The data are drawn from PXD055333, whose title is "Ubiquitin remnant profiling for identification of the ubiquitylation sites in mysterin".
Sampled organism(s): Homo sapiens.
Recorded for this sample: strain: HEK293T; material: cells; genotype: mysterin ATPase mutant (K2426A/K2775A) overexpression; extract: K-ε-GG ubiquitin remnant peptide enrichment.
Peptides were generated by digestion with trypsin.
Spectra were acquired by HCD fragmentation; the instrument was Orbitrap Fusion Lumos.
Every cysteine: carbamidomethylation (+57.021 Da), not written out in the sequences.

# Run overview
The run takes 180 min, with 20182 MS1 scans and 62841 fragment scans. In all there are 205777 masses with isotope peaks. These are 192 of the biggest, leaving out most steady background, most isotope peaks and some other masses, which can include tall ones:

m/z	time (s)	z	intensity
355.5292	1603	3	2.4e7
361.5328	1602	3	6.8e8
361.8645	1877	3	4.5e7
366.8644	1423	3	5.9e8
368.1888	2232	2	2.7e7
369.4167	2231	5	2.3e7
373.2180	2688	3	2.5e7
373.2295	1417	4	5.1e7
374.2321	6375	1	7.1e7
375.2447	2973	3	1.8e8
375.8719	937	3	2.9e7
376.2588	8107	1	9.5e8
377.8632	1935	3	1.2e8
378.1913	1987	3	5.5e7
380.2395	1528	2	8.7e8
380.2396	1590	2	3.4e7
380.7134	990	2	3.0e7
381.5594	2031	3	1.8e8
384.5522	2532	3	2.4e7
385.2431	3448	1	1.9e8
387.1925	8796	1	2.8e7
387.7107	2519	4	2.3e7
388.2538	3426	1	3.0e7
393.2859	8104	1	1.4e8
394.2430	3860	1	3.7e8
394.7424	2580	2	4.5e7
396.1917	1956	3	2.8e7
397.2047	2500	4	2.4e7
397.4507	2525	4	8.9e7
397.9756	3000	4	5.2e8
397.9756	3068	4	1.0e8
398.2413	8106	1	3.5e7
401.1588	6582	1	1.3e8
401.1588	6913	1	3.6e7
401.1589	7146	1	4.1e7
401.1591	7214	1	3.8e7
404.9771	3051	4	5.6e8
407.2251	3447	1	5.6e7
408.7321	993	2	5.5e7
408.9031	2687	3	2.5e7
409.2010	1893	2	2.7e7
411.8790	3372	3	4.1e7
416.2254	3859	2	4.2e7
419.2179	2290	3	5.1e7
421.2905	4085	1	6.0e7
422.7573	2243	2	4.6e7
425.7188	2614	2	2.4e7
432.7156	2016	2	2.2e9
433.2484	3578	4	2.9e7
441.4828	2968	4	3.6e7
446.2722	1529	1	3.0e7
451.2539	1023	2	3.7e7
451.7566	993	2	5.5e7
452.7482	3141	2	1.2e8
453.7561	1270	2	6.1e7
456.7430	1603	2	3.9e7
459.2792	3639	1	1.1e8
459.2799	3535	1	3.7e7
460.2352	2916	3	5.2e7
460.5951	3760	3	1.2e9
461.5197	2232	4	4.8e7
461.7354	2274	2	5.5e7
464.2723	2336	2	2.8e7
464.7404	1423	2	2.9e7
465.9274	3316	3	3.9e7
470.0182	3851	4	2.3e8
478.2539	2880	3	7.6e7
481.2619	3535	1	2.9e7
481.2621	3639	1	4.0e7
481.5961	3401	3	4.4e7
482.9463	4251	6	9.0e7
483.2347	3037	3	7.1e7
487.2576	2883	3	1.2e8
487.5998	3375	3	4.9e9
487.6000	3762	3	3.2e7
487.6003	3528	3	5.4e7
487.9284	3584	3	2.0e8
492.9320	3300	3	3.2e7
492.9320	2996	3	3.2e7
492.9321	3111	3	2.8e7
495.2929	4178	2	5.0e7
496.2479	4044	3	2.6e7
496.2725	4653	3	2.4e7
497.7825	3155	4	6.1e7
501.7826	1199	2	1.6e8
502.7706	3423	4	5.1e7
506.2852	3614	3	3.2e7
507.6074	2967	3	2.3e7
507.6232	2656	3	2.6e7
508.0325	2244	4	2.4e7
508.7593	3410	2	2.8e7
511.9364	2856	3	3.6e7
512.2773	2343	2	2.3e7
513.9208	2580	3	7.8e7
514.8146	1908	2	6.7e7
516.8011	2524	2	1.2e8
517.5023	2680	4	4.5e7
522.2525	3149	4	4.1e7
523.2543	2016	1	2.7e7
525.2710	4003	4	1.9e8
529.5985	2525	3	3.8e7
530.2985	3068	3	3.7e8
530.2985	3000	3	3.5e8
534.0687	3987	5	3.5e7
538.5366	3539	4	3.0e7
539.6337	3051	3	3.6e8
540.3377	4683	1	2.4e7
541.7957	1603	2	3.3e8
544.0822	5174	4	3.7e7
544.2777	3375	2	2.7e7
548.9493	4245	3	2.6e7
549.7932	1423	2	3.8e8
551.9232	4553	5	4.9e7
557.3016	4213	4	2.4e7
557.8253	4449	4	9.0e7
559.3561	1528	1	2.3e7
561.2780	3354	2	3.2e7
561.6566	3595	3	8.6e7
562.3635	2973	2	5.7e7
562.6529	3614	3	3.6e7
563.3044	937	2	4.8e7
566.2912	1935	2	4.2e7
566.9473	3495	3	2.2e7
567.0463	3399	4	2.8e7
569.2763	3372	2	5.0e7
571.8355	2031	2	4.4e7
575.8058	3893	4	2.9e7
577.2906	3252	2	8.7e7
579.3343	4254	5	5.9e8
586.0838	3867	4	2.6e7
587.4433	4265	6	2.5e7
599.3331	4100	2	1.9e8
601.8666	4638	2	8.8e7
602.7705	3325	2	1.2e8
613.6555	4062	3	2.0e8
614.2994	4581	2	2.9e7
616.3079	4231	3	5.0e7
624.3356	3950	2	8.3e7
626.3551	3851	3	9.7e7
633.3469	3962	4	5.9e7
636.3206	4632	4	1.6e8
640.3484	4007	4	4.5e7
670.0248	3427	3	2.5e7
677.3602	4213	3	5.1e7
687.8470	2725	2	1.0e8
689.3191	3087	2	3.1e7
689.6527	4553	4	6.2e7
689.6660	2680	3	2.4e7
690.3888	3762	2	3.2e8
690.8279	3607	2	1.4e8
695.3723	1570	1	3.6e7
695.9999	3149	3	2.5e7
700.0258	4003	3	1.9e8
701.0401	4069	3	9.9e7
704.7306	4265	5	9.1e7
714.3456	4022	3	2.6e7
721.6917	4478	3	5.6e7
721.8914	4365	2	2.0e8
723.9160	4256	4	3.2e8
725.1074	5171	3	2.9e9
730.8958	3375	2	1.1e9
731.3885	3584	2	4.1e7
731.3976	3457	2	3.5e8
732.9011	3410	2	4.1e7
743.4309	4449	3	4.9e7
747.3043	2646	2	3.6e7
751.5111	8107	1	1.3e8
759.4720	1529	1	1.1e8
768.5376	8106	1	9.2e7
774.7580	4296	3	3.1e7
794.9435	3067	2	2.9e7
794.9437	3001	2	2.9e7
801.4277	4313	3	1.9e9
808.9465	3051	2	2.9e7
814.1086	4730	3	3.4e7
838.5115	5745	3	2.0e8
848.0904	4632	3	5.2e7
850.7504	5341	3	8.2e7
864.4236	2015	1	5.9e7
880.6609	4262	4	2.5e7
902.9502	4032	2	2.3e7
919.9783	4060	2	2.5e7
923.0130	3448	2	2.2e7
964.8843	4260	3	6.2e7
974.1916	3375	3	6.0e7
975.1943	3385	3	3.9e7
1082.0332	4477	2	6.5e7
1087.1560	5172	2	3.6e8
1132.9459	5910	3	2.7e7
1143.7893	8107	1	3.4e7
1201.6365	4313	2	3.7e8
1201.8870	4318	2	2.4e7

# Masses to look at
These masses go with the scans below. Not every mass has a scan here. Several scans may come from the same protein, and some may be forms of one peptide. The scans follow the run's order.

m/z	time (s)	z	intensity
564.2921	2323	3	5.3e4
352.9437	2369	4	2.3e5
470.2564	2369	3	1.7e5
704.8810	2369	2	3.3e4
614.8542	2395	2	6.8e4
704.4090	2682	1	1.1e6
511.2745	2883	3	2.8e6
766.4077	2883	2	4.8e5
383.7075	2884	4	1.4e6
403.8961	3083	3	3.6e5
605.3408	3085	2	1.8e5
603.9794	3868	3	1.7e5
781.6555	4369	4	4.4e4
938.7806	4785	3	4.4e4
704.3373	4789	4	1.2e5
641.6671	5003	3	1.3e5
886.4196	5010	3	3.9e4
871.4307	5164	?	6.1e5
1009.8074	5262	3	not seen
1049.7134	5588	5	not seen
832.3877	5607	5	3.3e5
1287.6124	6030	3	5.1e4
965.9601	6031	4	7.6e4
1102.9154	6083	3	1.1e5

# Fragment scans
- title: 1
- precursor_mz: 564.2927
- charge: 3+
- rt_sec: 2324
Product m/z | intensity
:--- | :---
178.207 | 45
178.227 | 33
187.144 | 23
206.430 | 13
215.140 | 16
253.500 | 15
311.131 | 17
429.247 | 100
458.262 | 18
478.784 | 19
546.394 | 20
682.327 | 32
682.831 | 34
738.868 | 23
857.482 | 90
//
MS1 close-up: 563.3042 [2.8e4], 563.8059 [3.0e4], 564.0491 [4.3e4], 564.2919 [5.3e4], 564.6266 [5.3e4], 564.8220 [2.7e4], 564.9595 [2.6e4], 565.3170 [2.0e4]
Suggested sequence: ITICK[GG]SCQKPVDK
Reliability: 45%
Alternatives: ITICKSCQK[GG]PVDK (45%)
The peaks do not settle the modification site.
Assigned peaks, assuming the first: y10++ isotope 682.831, y10++ 682.327, y11++ 738.868, a2 187.144, y4 458.262, b2 215.140

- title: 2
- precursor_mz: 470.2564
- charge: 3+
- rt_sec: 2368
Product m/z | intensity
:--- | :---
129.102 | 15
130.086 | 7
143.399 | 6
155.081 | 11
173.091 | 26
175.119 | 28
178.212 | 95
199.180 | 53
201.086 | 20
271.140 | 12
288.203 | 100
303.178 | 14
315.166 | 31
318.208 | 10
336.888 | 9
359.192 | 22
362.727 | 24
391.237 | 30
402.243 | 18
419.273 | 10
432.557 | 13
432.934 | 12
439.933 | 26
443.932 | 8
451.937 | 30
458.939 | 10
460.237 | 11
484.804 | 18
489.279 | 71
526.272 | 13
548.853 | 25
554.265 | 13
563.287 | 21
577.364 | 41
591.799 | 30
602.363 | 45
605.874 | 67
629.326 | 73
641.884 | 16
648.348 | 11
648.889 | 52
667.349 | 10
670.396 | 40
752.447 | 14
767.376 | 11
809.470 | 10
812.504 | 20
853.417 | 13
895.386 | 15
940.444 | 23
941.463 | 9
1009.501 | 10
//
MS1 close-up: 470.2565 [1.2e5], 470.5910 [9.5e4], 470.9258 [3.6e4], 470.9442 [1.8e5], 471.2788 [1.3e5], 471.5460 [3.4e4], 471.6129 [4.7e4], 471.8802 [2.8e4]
Suggested sequence: LLK[GG]SSHPEDLR
Reliability: 99%
Assigned peaks: y2 288.203, y5 629.326, a2 199.180, y5++ 315.166, y9++ 591.799, y1 175.119, y8 940.444, y7 853.417, internal K[GG]SSH 554.265, y10++ 648.348

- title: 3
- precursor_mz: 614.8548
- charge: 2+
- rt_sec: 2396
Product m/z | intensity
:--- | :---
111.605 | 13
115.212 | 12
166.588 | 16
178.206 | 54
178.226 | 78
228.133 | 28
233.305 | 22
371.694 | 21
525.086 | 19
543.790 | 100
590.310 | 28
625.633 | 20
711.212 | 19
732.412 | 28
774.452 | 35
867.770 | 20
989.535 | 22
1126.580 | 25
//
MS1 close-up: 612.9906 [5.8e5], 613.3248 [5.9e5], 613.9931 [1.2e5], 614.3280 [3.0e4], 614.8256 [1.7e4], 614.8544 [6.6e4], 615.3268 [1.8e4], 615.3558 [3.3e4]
Suggested sequence: INNLNK[GG]SALK
Reliability: 55%
Assigned peaks: y6 774.452, b2 228.133

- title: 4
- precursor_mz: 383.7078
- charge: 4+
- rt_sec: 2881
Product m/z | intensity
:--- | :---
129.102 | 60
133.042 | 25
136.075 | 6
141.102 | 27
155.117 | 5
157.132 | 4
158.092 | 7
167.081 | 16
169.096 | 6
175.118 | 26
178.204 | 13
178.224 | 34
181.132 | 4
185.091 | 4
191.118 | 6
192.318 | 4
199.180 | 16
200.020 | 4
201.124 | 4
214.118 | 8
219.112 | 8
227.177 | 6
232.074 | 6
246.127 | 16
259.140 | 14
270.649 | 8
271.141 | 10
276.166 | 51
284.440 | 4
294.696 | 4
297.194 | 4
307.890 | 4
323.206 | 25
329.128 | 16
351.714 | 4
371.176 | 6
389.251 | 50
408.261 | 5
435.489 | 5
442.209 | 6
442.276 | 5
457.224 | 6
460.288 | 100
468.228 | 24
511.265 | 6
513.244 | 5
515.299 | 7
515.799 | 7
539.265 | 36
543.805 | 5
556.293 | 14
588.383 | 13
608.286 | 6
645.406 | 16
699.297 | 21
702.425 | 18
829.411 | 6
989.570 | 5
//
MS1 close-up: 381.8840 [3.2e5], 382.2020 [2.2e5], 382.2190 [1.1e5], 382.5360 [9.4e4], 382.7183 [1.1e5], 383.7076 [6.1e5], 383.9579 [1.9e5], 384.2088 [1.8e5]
Suggested sequence: EMKPACIK[GG]ALTR
Reliability: 99%
Assigned peaks: y4 460.288, y2 276.166, y3 389.251, b5-H2O 539.265, internal PA-CO 141.102, y1 175.118, imm. C(cam) 133.042, b4-H2O 468.228, b6-H2O 699.297, y5 702.425, internal PAC 329.128, y2-NH3 259.140, y1-NH3 158.092, internal PACI 442.209, b3-H2O 371.176, internal PA 169.096, internal KPAC 457.224, internal AC 232.074, y6++ 408.261, y4-H2O 442.276, y5++ 351.714, internal KPA 297.194

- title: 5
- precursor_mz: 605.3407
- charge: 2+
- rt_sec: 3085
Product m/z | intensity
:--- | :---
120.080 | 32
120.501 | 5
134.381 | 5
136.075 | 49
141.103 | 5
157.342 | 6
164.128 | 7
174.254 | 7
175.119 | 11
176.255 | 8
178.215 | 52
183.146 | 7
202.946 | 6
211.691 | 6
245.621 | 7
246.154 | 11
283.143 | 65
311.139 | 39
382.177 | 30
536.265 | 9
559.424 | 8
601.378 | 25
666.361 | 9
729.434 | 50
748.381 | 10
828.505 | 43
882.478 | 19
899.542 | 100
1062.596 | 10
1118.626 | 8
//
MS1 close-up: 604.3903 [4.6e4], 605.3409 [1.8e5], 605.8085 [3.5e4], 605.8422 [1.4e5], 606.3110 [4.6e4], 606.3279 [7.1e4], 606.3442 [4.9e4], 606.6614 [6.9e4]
Suggested sequence: FYAVQK[GG]LAR
Reliability: 99%
Assigned peaks: y7 899.542, a2 283.143, y5 729.434, imm. Y 136.075, y6 828.505, b2 311.139, imm. F 120.080, b3 382.177, y4 601.378, y2 246.154, y1 175.119, y8 1062.596

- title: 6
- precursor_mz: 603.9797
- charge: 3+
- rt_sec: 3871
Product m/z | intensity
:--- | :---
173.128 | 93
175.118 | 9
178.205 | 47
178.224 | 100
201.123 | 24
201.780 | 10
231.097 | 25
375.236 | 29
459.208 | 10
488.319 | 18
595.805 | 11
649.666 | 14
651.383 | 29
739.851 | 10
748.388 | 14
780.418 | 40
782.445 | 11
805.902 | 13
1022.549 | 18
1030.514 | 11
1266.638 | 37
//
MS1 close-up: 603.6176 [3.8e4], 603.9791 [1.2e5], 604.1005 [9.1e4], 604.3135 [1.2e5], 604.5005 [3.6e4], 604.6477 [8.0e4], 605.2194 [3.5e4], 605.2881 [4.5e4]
Suggested sequence: TVTEIDEK[GG]EYISLR
Reliability: 99%
Assigned peaks: a2 173.128, y6 780.418, y9 1266.638, y5 651.383, y3 375.236, internal TE 231.097, b2 201.123, y4 488.319, y7 1022.549, b8 1030.514, internal TEID 459.208, y1 175.118

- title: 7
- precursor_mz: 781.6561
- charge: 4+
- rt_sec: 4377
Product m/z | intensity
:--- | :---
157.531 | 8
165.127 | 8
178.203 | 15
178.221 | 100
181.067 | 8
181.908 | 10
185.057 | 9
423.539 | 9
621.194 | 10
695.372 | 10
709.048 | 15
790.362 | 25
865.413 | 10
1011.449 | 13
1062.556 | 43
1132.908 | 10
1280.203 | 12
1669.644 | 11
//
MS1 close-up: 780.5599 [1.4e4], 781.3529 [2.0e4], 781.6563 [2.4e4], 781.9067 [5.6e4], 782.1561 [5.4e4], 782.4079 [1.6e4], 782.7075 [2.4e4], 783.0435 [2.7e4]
Suggested sequence: LPDDTTFPLPPPRPK[GG]NVIFEDEEKSK
Reliability: 55%
Assigned peaks: y17++ 1062.556, b7 790.362, y8 1011.449

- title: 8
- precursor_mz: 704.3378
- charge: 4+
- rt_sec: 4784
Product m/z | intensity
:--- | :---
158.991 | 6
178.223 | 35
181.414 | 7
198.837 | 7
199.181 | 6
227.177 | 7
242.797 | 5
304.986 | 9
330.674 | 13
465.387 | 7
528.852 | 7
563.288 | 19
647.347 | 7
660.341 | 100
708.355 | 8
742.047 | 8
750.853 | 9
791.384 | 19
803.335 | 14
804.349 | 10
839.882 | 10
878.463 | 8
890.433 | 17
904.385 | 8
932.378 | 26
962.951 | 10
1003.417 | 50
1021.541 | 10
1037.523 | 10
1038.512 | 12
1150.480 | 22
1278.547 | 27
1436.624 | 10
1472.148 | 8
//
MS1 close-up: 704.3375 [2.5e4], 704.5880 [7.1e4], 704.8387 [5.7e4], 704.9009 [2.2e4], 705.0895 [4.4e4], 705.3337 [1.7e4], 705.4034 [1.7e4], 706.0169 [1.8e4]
Suggested sequence: RLDECEEAFQGTK[GG]VFVMPN[Deamidated]GMLK
Reliability: 75%
Assigned peaks: y6 660.341, b8 1003.417, b10 1278.547, b7 932.378, b9 1150.480, y7 791.384, y5 563.288, b6 803.335, y6++ 330.674, y9 1037.523, b12 1436.624, b13++ 839.882, b15++ 962.951, a7 904.385

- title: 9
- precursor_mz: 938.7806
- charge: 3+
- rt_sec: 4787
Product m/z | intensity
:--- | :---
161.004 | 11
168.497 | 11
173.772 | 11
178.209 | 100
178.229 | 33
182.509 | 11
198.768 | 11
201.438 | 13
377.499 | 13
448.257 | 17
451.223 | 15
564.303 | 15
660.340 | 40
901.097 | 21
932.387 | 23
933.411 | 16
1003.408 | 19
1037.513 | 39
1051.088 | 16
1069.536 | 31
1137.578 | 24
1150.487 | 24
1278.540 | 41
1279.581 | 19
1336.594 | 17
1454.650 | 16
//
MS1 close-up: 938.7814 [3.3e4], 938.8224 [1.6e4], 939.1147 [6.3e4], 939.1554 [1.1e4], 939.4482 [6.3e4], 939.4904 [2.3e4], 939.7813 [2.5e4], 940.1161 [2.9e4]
Suggested sequence: RLDECEEAFQGTK[GG]VFVMPN[Deamidated]GMLK
Reliability: 70%
Assigned peaks: b10 1278.540, y6 660.340, y9 1037.513, b9 1150.487, b7 932.387, b8 1003.408, y4 448.257

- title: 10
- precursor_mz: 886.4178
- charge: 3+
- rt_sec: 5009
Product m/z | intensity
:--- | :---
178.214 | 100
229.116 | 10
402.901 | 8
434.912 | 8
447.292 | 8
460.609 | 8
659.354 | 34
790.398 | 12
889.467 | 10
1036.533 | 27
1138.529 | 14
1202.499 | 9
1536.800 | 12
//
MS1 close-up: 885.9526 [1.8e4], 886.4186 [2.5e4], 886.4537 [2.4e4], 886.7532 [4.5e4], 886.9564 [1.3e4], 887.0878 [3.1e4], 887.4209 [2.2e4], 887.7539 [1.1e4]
Suggested sequence: LDECEEAFQGTK[GG]VFVMPNGMLK
Reliability: 60%
Assigned peaks: y6 659.354, y9 1036.533, y7 790.398, b2 229.116, y8 889.467

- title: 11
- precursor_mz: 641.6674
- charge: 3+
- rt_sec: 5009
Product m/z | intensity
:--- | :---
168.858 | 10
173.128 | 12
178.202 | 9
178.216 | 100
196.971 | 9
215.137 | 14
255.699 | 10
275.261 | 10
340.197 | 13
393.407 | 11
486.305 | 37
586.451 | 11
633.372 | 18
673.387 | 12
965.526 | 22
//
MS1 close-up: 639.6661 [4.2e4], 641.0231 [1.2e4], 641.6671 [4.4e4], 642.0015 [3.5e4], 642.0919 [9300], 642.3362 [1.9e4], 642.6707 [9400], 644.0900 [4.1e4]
Suggested sequence: ITSEAEDLVANFFPK[GG]K
Reliability: 85%
Assigned peaks: y3 486.305, y7 965.526, y4 633.372, b2 215.137

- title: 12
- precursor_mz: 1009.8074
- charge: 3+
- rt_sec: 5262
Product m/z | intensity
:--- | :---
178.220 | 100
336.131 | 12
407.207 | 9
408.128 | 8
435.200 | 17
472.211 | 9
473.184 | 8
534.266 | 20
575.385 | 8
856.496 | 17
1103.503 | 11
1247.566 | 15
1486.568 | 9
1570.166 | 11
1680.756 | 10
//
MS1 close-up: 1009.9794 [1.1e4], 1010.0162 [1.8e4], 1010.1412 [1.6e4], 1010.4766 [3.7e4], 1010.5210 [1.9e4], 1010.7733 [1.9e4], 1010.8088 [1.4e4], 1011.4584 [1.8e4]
Suggested sequence: [Gln->pyro-Glu]-QHSVVPSQIFELEDGTSSYK[GG]DFAMSK
Reliability: 55%
Alternatives: [Gln->pyro-Glu]-QHSVVPSQIFELEDGTSSYKDFAMSK[GG] (5%)
The peaks do not settle the modification site.
Assigned peaks, assuming the first: b5 534.266, b4 435.200, y21++ 1247.566, b3 336.131, y8 1103.503

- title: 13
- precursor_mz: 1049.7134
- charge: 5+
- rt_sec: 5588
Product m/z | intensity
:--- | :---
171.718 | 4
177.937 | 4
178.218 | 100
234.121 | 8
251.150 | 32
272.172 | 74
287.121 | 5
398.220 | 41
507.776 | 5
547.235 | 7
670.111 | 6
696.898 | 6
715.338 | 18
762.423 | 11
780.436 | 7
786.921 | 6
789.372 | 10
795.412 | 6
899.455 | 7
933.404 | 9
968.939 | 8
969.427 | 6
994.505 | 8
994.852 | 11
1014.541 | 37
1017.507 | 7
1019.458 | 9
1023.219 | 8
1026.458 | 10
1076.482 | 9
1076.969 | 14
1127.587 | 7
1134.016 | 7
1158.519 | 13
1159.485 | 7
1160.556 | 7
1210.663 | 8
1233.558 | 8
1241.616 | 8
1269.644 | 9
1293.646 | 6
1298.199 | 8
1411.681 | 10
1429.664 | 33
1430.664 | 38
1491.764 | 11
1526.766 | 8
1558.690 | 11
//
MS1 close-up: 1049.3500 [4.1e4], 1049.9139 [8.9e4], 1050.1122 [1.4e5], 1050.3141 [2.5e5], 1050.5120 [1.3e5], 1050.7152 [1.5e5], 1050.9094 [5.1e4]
Suggested sequence: not identified

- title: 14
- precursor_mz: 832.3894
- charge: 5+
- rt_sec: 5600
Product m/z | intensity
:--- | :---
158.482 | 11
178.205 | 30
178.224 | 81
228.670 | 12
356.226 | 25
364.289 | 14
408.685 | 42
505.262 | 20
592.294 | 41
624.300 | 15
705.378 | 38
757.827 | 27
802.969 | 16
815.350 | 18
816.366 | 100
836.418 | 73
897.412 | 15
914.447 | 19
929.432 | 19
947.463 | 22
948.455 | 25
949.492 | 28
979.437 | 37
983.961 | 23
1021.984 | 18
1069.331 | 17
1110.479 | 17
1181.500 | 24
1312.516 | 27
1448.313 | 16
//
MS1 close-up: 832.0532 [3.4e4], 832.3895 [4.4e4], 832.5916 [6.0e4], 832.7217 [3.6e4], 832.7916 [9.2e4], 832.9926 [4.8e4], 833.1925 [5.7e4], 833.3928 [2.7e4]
Suggested sequence: MPPPQAFTCNTADAPSKDIFVK[GG]LTTMAMYPEDHYR
Reliability: 35%
Alternatives: MPPPQAFTCNTADAPSK[GG]DIFVKLTTMAMYPEDHYR (25%)
The peaks do not settle the modification site.
Assigned peaks, assuming the first: y6 816.366, y6++ 408.685, y7 979.437, y12++ 757.827, y9 1181.500, b19++ 1021.984, y8 1110.479
Probable second peptide in the scan: AEGSDVANAVLDGADCIMLSGETAK, charge 3, m/z 832.05; its peaks: y5 505.262, y6 592.294, y7 705.378, y8 836.418

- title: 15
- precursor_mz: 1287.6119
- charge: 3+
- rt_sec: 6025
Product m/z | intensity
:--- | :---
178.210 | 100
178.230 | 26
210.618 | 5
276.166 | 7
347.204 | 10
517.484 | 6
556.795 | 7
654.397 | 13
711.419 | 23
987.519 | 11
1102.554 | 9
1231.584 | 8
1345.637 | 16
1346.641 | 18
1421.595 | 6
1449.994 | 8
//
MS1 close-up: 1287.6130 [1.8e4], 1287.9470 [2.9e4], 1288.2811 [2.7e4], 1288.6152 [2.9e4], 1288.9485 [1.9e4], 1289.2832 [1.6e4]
Suggested sequence: ATNPLNK[GG]ELDWASINGFCEQLNEDFEGPPLATR
Reliability: 90%
Assigned peaks: y7 711.419, y12 isotope 1346.641, y12 1345.637, y6 654.397, y9 987.519, y3 347.204, y10 1102.554, y11 1231.584, y2 276.166

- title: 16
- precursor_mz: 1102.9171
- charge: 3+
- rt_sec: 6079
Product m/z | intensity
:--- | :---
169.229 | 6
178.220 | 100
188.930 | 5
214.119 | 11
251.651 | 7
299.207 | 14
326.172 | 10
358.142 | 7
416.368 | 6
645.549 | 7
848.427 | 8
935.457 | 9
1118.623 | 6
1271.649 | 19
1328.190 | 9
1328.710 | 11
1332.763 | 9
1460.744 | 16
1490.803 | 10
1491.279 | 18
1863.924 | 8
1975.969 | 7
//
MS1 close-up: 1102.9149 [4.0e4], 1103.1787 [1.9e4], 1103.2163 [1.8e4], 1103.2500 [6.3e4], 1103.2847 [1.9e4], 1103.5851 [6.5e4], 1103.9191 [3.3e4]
Suggested sequence: VGGIPEVLPENLIILCEPSVK[GG]SLCEGLEK
Reliability: 90%
Assigned peaks: y21++ 1271.649, y12 1460.744, b3 214.119, internal PEV 326.172, y8 935.457, y22++ 1328.190, y7 848.427, y16 1975.969

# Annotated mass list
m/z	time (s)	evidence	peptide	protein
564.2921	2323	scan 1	ITICK[GG]SCQKPVDK (site uncertain)	ARV1
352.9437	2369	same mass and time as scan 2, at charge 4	LLK[GG]SSHPEDLR	GGA1
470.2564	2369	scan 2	LLK[GG]SSHPEDLR	GGA1
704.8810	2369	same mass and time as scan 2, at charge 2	LLK[GG]SSHPEDLR	GGA1
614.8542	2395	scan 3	INNLNK[GG]SALK (uncertain)	KIFBP, if the peptide is right
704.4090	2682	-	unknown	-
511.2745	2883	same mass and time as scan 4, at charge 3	EMKPACIK[GG]ALTR	RHOT1
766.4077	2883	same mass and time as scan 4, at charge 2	EMKPACIK[GG]ALTR	RHOT1
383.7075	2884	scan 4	EMKPACIK[GG]ALTR	RHOT1
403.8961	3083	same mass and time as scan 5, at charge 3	FYAVQK[GG]LAR	IMMT
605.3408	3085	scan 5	FYAVQK[GG]LAR	IMMT
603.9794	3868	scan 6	TVTEIDEK[GG]EYISLR	PSME3
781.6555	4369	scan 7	LPDDTTFPLPPPRPK[GG]NVIFEDEEKSK (uncertain)	GGA1, if the peptide is right
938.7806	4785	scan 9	RLDECEEAFQGTK[GG]VFVMPN[Deamidated]GMLK (uncertain)	PSME3, if the peptide is right
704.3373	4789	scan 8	RLDECEEAFQGTK[GG]VFVMPN[Deamidated]GMLK (uncertain)	PSME3, if the peptide is right
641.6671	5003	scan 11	ITSEAEDLVANFFPK[GG]K	PSME3
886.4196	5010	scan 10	LDECEEAFQGTK[GG]VFVMPNGMLK (uncertain)	PSME3, if the peptide is right
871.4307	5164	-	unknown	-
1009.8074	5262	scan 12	[Gln->pyro-Glu]-QHSVVPSQIFELEDGTSSYK[GG]DFAMSK (uncertain)	HNRNPLL, if the peptide is right
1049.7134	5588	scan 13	unknown	-
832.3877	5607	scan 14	MPPPQAFTCNTADAPSKDIFVK[GG]LTTMAMYPEDHYR (only a guess)	a variant or close relative of RHOT1, if the peptide is right
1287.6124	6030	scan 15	ATNPLNK[GG]ELDWASINGFCEQLNEDFEGPPLATR	GGA1
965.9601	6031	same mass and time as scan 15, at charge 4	ATNPLNK[GG]ELDWASINGFCEQLNEDFEGPPLATR	GGA1
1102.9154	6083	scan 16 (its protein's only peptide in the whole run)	VGGIPEVLPENLIILCEPSVK[GG]SLCEGLEK	PIGA (rests on one peptide)

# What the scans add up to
- Scans 2 and 15: 2 peptides of ADP-ribosylation factor-binding protein GGA1 (GGA1, Q9UJY5). These scans cover residues 17-49 and 181-191 of its 639 residues. Scan 7 may belong here too.
- Scans 6 and 11: 2 peptides of Proteasome activator complex subunit 3 (PSME3, P61289). These scans cover residues 22-37 and 205-218 of its 254 residues. Scans 8, 9 and 10 may belong here too.